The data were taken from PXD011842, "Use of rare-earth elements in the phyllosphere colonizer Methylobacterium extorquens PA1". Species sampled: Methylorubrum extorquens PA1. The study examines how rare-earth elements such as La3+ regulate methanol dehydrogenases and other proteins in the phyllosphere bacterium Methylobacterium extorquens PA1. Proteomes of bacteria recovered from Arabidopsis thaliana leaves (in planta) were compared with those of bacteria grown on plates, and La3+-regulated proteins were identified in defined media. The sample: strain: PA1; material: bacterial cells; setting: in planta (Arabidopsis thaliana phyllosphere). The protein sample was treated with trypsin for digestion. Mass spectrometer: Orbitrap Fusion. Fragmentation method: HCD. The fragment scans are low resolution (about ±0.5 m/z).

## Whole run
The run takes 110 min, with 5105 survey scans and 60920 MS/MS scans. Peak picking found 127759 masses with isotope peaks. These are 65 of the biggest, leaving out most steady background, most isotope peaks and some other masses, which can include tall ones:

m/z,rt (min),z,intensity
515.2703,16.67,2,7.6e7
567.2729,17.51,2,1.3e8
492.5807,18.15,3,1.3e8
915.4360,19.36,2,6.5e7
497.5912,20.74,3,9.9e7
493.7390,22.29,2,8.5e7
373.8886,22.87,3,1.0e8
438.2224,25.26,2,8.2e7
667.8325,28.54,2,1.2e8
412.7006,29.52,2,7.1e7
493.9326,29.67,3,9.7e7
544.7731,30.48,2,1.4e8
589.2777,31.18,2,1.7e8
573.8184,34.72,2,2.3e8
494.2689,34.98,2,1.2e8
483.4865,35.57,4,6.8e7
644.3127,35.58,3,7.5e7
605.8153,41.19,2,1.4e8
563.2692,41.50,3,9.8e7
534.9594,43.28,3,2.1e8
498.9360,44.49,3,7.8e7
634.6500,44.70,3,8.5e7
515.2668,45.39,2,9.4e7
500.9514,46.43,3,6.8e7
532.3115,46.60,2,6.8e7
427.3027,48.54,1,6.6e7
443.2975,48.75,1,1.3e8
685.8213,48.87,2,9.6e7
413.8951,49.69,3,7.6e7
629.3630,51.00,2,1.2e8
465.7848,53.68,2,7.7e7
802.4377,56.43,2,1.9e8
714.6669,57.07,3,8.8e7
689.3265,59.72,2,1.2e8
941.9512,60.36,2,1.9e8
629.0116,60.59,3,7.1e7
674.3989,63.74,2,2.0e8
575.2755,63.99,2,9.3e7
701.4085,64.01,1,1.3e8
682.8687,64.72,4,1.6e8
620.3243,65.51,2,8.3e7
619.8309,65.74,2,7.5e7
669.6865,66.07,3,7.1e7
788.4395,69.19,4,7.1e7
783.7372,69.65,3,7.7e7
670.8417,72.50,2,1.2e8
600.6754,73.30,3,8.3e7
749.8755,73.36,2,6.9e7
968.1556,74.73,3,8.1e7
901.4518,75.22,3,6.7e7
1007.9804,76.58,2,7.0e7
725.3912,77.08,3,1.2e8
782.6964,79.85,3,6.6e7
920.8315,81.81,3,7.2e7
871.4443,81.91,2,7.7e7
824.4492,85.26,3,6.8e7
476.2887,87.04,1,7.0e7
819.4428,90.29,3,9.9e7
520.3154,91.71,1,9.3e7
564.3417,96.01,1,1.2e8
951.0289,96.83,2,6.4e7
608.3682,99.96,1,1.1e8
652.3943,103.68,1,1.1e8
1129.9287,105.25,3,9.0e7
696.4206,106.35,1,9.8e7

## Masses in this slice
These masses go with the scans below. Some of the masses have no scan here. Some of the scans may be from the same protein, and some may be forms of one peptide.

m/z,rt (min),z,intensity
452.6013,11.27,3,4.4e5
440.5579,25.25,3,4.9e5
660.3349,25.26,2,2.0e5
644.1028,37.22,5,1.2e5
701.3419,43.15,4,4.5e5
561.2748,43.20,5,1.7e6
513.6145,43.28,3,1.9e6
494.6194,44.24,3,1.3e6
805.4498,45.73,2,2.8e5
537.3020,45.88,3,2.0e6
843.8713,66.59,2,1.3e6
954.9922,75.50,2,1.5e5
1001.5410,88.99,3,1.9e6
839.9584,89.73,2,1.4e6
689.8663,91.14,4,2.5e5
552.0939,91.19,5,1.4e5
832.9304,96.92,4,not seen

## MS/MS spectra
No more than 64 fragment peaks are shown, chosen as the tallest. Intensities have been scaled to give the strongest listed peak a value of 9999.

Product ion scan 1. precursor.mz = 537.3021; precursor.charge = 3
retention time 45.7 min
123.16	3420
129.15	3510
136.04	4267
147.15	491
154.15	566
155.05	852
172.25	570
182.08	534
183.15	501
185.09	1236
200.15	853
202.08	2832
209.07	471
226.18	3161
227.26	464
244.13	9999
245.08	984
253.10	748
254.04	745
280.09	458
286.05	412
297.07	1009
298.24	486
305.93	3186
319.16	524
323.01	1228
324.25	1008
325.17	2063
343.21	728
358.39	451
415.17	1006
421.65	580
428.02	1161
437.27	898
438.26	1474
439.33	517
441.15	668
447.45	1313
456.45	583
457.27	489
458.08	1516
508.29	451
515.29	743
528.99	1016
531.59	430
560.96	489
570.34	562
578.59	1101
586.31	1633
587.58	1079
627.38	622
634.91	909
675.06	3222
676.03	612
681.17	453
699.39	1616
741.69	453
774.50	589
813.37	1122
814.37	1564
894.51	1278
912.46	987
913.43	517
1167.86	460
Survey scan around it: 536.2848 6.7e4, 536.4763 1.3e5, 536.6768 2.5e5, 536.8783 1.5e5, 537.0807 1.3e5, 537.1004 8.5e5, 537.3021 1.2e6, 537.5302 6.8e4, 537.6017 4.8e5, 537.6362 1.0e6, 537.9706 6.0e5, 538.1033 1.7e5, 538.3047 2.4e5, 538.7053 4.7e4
Assignments:
m/z 147.15: y_1 +K
m/z 244.13: y_2 +P
m/z 586.31: y_6
m/z 699.39: y_7 +L
m/z 814.37: y_8 +D
m/z 528.99: y_10^2 +NK
m/z 578.59: y_11^2 +V
m/z 634.91: y_12^2 +L
m/z 741.69: y_15^2 +AAA
m/z 200.15: b_2 +QA
m/z 136.04: b_3^2 +A
m/z 456.45: b_9^2
m/z 129.15: y_1-H2O
m/z 226.18: y_2-H2O
m/z 182.08: b_2-H2O
m/z 253.10: b_3-H2O
m/z 325.17: b_4-NH3
m/z 437.27: b_5-H2O
m/z 438.26: b_5-NH3
m/z 560.96: b_12-H2O^2
m/z 675.06: b_14-H2O^2
m/z 447.45: b_9-H2O^2 or y_13^3
m/z 439.33: b_5-NH3 iso1
Assignment: QAAALVNKDLGGLDPK - 99%
Protein: Fumarate hydratase class II (fumC, A0A2N9AQV0, Methylorubrum extorquens)

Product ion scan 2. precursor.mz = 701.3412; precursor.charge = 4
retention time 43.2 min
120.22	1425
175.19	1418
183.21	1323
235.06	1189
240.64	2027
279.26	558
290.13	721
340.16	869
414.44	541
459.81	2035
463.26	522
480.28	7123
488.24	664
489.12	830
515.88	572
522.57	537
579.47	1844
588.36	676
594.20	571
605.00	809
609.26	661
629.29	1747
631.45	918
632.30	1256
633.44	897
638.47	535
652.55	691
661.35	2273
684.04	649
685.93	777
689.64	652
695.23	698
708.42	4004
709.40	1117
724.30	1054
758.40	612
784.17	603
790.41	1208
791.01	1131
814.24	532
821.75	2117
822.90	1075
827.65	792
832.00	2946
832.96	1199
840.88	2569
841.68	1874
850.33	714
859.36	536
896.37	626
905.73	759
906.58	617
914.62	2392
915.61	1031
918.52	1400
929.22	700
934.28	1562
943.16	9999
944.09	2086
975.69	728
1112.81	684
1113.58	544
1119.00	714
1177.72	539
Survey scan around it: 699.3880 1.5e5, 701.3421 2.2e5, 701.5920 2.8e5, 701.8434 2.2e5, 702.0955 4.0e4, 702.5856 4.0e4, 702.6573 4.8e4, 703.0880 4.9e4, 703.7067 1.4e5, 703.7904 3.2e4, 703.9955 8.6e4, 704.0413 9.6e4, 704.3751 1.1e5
Assignments:
m/z 175.19: y_1 +R
m/z 480.28: y_4 +PAH
m/z 240.64: y_4^2
m/z 579.47: y_5 +V
m/z 290.13: y_5^2
m/z 708.42: y_6 +E
m/z 918.52: y_8 +PI
m/z 459.81: y_8^2
m/z 975.69: y_9 +G
m/z 605.00: y_16^3
m/z 235.06: b_2 +PH
m/z 689.64: b_12^2
m/z 489.12: b_13^3 +S
m/z 790.41: b_14^2 +D
m/z 840.88: b_15^2 +T
m/z 914.62: b_16^2 +F
m/z 943.16: b_17^2 +G
m/z 629.29: b_17^3
m/z 1112.81: b_20^2 +PIE
m/z 463.26: y_4-NH3
m/z 832.00: b_15-H2O^2
m/z 120.22: Imm-F
m/z 709.40: y_6 iso1
Assignment: PHENPSVETRTESDTFGPIEVPAHR - 99%
Protein: Fumarate hydratase class II (fumC, A0A2N9AQV0, Methylorubrum extorquens)

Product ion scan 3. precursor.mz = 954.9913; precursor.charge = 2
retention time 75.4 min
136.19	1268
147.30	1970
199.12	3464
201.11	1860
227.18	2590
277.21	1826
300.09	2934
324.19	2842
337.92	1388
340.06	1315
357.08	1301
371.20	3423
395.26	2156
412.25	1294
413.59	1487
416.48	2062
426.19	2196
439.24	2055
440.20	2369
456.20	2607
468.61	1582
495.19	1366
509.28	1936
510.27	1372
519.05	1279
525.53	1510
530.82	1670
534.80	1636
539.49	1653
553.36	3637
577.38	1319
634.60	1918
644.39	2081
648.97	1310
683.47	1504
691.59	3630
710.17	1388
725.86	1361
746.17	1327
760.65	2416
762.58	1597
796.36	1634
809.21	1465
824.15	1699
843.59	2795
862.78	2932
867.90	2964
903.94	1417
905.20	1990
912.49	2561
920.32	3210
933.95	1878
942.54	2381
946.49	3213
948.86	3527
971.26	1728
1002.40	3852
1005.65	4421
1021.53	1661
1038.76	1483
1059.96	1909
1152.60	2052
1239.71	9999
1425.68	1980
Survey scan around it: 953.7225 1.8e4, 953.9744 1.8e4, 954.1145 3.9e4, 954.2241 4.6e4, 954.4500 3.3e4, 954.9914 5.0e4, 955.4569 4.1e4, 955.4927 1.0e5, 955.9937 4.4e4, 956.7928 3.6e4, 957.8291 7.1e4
Assignments:
m/z 147.30: y_1 +K
m/z 416.48: y_4 +VGI
m/z 1005.65: y_9
m/z 1152.60: y_10 +F
m/z 1239.71: y_11 +S
m/z 1425.68: y_13 +SV
m/z 227.18: b_2 +IL
m/z 395.26: b_4-H2O
m/z 553.36: b_6-H2O
m/z 199.12: a_2
Assignment: ILADASVSFTDNC[+57.0215]VVGIK - 90%
Protein: Fumarate hydratase class II (fumC, A0A2N9AQV0, Methylorubrum extorquens)

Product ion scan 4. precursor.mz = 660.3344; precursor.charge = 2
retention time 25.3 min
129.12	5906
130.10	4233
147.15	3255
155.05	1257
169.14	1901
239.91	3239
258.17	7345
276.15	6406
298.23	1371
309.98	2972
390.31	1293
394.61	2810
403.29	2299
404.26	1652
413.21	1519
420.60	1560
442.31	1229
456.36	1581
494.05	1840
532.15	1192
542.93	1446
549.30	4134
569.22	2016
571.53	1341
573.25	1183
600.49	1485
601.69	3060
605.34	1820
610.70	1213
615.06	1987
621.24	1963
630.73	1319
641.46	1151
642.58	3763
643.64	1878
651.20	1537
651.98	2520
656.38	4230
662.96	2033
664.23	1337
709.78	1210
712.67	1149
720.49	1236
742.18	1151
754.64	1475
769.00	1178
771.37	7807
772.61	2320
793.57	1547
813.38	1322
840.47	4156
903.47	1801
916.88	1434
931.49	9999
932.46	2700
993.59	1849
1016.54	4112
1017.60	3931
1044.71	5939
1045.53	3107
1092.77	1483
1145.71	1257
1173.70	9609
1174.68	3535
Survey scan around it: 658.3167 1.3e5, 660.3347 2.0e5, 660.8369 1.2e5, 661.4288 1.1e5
Assignments:
m/z 147.15: y_1 +K
m/z 276.15: y_2 +E
m/z 549.30: y_4 +C[+57.0215]I
m/z 664.23: y_5 +D
m/z 993.59: y_8 +TVE
m/z 656.38: b_6
m/z 771.37: b_7 +D
m/z 931.49: b_8 +C[+57.0215]
m/z 1173.70: b_10 +IE
m/z 129.12: y_1-H2O
m/z 258.17: y_2-H2O
m/z 903.47: a_8
m/z 932.46: b_8 iso1
m/z 1174.68: b_10 iso1
Assignment: ARVTVEDC[+57.0215]IEK - 99%
Protein: DNA-directed RNA polymerase subunit omega (rpoZ, A9VYZ2, Methylorubrum extorquens)

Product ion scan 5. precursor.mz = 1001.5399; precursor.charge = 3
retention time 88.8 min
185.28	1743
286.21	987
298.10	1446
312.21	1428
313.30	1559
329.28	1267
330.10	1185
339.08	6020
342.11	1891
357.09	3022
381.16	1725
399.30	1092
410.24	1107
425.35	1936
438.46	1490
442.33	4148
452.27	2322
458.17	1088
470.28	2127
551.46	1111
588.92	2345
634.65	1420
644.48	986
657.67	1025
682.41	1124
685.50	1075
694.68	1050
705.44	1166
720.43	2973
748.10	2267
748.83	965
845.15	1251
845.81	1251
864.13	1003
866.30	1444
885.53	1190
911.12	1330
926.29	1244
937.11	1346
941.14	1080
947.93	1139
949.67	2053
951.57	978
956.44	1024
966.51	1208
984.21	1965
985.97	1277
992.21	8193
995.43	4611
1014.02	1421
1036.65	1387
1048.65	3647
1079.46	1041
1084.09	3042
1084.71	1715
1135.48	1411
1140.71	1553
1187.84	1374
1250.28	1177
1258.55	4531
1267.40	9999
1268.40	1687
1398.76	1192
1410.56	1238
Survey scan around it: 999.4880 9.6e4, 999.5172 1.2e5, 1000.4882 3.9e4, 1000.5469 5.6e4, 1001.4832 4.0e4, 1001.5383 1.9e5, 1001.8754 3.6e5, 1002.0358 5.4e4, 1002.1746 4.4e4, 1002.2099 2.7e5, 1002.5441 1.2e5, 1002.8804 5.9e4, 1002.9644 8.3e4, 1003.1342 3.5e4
Assignments:
m/z 748.10: y_6
m/z 885.53: y_7 +H
m/z 1398.76: y_13
m/z 864.13: y_17^2
m/z 992.21: y_20^2 +AQG
m/z 1048.65: y_21^2 +L
m/z 1084.09: y_22^2 +A
m/z 1140.71: y_23^2 +L
m/z 1267.40: y_26^2 +PGV
m/z 357.09: b_4
m/z 470.28: b_5 +L
m/z 339.08: b_4-H2O
m/z 452.27: b_5-H2O
m/z 705.44: b_8-H2O
m/z 956.44: y_8 or y_19^2
m/z 995.43: precursor-H2O^3
Assignment: IAATLPGVLALAQGGTAVGTGLNAHPEFAER - 90%
Protein: Fumarate hydratase class II (fumC, A0A2N9AQV0, Methylorubrum extorquens)

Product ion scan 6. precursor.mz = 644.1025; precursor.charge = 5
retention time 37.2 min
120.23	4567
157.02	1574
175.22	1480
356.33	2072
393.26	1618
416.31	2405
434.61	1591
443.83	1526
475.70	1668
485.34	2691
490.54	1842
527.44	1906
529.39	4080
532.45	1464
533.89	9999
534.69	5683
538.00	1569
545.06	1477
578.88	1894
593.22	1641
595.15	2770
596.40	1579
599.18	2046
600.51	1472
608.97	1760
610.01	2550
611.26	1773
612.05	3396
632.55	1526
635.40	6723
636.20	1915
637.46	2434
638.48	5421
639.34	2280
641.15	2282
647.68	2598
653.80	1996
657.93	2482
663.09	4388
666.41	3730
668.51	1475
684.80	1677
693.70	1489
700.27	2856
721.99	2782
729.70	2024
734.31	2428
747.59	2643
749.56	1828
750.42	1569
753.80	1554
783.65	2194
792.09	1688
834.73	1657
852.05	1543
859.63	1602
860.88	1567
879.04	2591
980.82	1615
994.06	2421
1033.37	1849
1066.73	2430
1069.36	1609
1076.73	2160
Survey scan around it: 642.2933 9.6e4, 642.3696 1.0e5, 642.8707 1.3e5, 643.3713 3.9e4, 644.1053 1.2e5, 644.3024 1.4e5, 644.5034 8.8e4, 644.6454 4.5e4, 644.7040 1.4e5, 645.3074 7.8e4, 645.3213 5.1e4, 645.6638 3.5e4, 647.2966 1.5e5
Assignments:
m/z 175.22: y_1 +R
m/z 416.31: y_4 +AVA
m/z 529.39: y_5 +I
m/z 666.41: y_6 +H
m/z 485.34: y_9^2 +TAM
m/z 1066.73: y_10 +P
m/z 533.89: y_10^2
m/z 859.63: y_16^2
m/z 393.26: a_4
m/z 635.40: y_18^3 or b_17^3
m/z 657.93: b_11^2 or y_12^2
m/z 120.23: Imm-F
Assignment: SPVHPNDHC[+57.0215]NRGQSSNDTFPTAMHIAVAR - 99%
Protein: Fumarate hydratase class II (fumC, A0A2N9AQV0, Methylorubrum extorquens)

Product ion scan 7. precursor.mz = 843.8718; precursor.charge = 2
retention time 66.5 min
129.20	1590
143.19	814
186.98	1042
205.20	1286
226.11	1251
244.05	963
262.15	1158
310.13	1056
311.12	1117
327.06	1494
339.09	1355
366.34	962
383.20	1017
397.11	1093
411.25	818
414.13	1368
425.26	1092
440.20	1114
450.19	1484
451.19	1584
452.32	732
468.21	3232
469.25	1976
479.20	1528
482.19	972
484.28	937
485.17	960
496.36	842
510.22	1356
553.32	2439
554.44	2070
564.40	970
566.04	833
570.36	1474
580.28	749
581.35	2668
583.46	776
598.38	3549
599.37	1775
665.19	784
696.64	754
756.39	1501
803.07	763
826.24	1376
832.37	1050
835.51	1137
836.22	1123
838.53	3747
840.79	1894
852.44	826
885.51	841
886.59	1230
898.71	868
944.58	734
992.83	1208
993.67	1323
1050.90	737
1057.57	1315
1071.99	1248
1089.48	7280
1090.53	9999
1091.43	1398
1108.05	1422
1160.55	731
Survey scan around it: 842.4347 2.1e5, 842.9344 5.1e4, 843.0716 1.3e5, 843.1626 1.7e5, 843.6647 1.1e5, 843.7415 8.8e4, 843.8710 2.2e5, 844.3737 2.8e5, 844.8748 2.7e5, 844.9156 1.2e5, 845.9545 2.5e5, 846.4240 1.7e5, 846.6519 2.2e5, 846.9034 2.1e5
Assignments:
m/z 205.20: y_2 +GE
m/z 564.40: y_5 +DDE
m/z 665.19: y_6 +T
m/z 1089.48: y_10
m/z 1160.55: y_11 +A
m/z 414.13: b_4
m/z 598.38: b_6 +LA
m/z 397.11: b_4-NH3
m/z 510.22: b_5-NH3
m/z 580.28: b_6-H2O
m/z 581.35: b_6-NH3
m/z 143.19: a_2
m/z 570.36: a_6
m/z 599.37: b_6 iso1
Assignment: GLENLAPPTETDDEGE - 90%
Protein: DNA-directed RNA polymerase subunit omega (rpoZ, A9VYZ2, Methylorubrum extorquens)

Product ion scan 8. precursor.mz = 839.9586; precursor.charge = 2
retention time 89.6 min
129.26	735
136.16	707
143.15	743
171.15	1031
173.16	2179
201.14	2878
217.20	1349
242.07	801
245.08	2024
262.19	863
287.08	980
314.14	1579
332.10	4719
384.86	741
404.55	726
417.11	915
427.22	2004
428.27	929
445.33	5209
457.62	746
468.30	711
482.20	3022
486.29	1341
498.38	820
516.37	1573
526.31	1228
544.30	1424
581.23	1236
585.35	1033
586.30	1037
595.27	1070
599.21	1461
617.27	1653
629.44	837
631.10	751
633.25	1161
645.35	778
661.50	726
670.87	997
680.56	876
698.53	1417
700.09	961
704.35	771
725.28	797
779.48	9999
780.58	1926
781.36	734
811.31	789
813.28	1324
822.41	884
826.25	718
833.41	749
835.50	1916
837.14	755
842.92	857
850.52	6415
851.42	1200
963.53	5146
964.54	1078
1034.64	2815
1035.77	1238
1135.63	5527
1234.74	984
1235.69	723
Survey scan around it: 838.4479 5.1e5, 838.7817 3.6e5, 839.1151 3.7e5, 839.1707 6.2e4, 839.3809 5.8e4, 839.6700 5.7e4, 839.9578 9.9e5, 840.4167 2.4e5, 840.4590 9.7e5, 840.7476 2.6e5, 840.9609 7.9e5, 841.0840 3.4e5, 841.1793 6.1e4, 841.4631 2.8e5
Assignments:
m/z 262.19: y_2 +DK
m/z 482.20: y_4 +GY
m/z 595.27: y_5 +I
m/z 779.48: y_7 +PS
m/z 850.52: y_8 +A
m/z 963.53: y_9 +L
m/z 1034.64: y_10 +A
m/z 1135.63: y_11 +T
m/z 1234.74: y_12 +V
m/z 201.14: b_2 +SL
m/z 332.10: b_3 +M
m/z 445.33: b_4 +L
m/z 544.30: b_5 +V
m/z 645.35: b_6 +T
m/z 129.26: y_1-H2O
m/z 245.08: y_2-NH3
m/z 833.41: y_8-NH3
m/z 314.14: b_3-H2O
m/z 427.22: b_4-H2O
m/z 526.31: b_5-H2O
m/z 698.53: b_7-H2O
m/z 811.31: b_8-H2O
m/z 173.16: a_2
m/z 516.37: a_5
m/z 617.27: a_6
m/z 136.16: Imm-Y
m/z 780.58: y_7 iso1
m/z 851.42: y_8 iso1
m/z 964.54: y_9 iso1
m/z 1035.77: y_10 iso1
m/z 1235.69: y_12 iso1
Assignment: SLMLVTALAPSIGYDK - 99%
Protein: Fumarate hydratase class II (fumC, A0A2N9AQV0, Methylorubrum extorquens)

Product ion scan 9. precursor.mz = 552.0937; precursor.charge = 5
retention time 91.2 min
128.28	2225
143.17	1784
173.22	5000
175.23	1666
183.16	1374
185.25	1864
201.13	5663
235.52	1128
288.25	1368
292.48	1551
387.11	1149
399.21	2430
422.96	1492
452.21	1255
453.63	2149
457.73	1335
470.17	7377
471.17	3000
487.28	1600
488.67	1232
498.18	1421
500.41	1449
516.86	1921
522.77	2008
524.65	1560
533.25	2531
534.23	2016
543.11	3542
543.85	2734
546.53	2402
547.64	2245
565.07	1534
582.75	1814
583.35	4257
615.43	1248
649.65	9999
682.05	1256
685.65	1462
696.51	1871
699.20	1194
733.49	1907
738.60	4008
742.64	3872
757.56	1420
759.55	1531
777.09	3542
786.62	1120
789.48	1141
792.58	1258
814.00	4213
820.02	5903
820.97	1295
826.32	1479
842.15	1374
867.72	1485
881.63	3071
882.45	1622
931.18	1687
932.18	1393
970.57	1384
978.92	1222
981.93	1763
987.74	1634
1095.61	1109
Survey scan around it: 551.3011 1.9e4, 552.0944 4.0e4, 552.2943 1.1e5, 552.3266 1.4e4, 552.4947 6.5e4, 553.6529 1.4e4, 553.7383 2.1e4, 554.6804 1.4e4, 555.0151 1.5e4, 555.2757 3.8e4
Assignments:
m/z 175.23: y_1 +R
m/z 399.21: y_3 +SH
m/z 470.17: y_4 +A
m/z 583.35: y_5 +L
m/z 696.51: y_6 +L
m/z 792.58: y_13^2
m/z 842.15: y_14^2 +V
m/z 970.57: y_16^2 +EK
m/z 738.60: y_18^3 +C[+57.0215]I
m/z 777.09: y_19^3 +D
m/z 820.02: y_20^3 +E
m/z 201.13: b_2 +VT
m/z 452.21: y_4-H2O
m/z 183.16: b_2-H2O
m/z 173.22: a_2
m/z 471.17: y_4 iso1
Assignment: VTVEDC[+57.0215]IEKVENRFELVLLASHR - 99%
Protein: DNA-directed RNA polymerase subunit omega (rpoZ, A9VYZ2, Methylorubrum extorquens)

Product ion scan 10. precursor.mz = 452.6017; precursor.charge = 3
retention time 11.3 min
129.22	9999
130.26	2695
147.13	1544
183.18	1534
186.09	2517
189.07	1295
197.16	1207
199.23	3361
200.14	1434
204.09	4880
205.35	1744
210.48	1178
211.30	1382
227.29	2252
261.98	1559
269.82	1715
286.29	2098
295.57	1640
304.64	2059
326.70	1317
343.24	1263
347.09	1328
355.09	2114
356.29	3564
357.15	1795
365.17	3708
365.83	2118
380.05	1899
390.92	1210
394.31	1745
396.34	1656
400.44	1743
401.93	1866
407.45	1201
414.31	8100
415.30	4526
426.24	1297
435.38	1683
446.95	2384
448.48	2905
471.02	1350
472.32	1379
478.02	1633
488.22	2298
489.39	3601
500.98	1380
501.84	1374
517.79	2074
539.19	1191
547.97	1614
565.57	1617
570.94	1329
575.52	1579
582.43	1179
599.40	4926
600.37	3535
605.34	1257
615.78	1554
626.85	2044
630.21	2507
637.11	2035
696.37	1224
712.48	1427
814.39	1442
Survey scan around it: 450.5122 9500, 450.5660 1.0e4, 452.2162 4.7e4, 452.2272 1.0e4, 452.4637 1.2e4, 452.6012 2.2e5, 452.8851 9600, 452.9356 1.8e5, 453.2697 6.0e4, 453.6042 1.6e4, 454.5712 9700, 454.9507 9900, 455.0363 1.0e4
Assignments: -
Assignment: none found

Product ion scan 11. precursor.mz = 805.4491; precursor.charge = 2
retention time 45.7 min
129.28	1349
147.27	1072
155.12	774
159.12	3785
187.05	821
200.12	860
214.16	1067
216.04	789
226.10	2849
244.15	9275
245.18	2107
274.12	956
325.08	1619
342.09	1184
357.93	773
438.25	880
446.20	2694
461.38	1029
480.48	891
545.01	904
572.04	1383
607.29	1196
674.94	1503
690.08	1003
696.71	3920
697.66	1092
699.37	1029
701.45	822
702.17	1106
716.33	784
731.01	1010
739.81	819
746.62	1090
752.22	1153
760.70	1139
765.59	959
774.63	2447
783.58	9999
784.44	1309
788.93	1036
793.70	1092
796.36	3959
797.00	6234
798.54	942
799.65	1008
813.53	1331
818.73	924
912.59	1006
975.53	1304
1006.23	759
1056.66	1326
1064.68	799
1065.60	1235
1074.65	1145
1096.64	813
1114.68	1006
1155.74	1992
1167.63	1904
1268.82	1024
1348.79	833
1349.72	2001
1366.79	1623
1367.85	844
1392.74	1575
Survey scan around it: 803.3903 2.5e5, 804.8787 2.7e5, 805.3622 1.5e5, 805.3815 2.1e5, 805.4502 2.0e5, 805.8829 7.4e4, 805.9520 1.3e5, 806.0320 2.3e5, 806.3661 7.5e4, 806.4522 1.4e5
The same neutral mass as scan 1, in a different charge state and at about the same time. The peaks in common include scan 1's b_2, y_1, y_2 and y_7.
Assignments:
m/z 147.27: y_1 +K
m/z 244.15: y_2 +P
m/z 699.37: y_7
m/z 1056.66: y_10 +NKD
m/z 1155.74: y_11 +V
m/z 1268.82: y_12 +L
m/z 200.12: b_2 +QA
m/z 342.09: b_4 +AA
m/z 1366.79: b_14
m/z 129.28: y_1-H2O
m/z 226.10: y_2-H2O
m/z 1392.74: y_14-H2O
m/z 325.08: b_4-NH3
m/z 438.25: b_5-NH3
m/z 1064.68: b_11-NH3
m/z 1348.79: b_14-H2O
m/z 1349.72: b_14-NH3
m/z 796.36: precursor-H2O^2
m/z 1367.85: b_14 iso1
Assignment: QAAALVNKDLGGLDPK - 99%
Protein: Fumarate hydratase class II (fumC, A0A2N9AQV0, Methylorubrum extorquens)

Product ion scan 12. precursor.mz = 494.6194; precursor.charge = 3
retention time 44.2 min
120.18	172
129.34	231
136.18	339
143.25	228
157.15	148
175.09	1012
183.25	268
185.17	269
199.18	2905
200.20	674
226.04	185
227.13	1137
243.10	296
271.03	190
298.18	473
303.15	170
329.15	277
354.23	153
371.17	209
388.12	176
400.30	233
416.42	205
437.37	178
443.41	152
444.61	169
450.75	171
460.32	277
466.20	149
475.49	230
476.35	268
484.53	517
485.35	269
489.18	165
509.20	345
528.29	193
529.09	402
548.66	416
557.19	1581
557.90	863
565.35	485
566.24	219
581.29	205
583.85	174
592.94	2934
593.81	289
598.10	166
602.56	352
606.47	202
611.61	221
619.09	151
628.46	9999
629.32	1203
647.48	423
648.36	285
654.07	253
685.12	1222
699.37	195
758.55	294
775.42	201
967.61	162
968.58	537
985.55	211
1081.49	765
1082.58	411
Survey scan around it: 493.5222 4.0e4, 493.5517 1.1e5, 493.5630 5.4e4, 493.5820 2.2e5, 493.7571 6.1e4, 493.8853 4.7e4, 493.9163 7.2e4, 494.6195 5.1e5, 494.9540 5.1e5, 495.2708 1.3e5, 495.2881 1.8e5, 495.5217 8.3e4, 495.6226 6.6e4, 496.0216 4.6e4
Assignments:
m/z 175.09: y_1 +R
m/z 775.42: y_6
m/z 985.55: y_8 +PL
m/z 592.94: y_11^2 +AGA
m/z 628.46: y_12^2 +A
m/z 685.12: y_13^2 +L
m/z 227.13: b_2 +LL
m/z 298.18: b_3 +A
m/z 199.18: a_2
m/z 557.19: y_10^2 or y_4-H2O
Assignment: LLAAGAPLTVERDR - 99%
Protein: DNA-directed RNA polymerase subunit omega (rpoZ, A9VYZ2, Methylorubrum extorquens)

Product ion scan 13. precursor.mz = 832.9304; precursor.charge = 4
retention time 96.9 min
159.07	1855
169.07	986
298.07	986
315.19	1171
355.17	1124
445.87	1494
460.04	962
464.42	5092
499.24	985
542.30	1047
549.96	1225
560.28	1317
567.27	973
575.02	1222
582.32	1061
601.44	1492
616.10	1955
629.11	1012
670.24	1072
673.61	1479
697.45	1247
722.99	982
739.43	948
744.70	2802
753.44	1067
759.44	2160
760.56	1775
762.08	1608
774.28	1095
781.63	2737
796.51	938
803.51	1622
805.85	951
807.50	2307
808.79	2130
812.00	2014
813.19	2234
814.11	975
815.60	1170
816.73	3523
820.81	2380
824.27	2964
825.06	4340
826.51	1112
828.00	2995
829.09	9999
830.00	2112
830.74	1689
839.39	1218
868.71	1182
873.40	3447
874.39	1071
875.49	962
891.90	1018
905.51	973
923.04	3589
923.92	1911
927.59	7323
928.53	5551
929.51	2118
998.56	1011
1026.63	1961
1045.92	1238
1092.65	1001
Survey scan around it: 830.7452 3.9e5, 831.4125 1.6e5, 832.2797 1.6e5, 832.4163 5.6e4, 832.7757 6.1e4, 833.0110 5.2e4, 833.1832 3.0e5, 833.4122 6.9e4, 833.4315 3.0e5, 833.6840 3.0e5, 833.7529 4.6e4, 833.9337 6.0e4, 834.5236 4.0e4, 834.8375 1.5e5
Assignments: -
Assignment: not identified

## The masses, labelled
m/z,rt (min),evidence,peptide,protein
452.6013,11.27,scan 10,unknown,-
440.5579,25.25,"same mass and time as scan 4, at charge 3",ARVTVEDC[+57.0215]IEK,rpoZ
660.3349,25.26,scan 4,ARVTVEDC[+57.0215]IEK,rpoZ
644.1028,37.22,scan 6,SPVHPNDHC[+57.0215]NRGQSSNDTFPTAMHIAVAR,fumC
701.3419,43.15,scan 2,PHENPSVETRTESDTFGPIEVPAHR,fumC
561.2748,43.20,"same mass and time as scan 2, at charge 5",PHENPSVETRTESDTFGPIEVPAHR,fumC
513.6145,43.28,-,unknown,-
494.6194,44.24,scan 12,LLAAGAPLTVERDR,rpoZ
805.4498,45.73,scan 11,QAAALVNKDLGGLDPK,fumC
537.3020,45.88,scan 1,QAAALVNKDLGGLDPK,fumC
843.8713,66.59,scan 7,GLENLAPPTETDDEGE,rpoZ
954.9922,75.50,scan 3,ILADASVSFTDNC[+57.0215]VVGIK,fumC
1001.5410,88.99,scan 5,IAATLPGVLALAQGGTAVGTGLNAHPEFAER,fumC
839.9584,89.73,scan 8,SLMLVTALAPSIGYDK,fumC
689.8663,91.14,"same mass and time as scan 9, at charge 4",VTVEDC[+57.0215]IEKVENRFELVLLASHR,rpoZ
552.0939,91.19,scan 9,VTVEDC[+57.0215]IEKVENRFELVLLASHR,rpoZ
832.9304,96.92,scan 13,unknown,-

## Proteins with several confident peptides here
- Scans 1, 2, 3, 5, 6, 8 and 11: 6 peptides of Fumarate hydratase class II (fumC, A0A2N9AQV0, Methylorubrum extorquens). These scans cover residues 3-27, 60-75, 133-161, 222-252, 382-399 and 412-427 of its 472 residues.
- Scans 4, 7, 9 and 12: 4 peptides of DNA-directed RNA polymerase subunit omega (rpoZ, A9VYZ2, Methylorubrum extorquens). These scans cover residues 2-26, 29-42 and 121-136 of its 136 residues.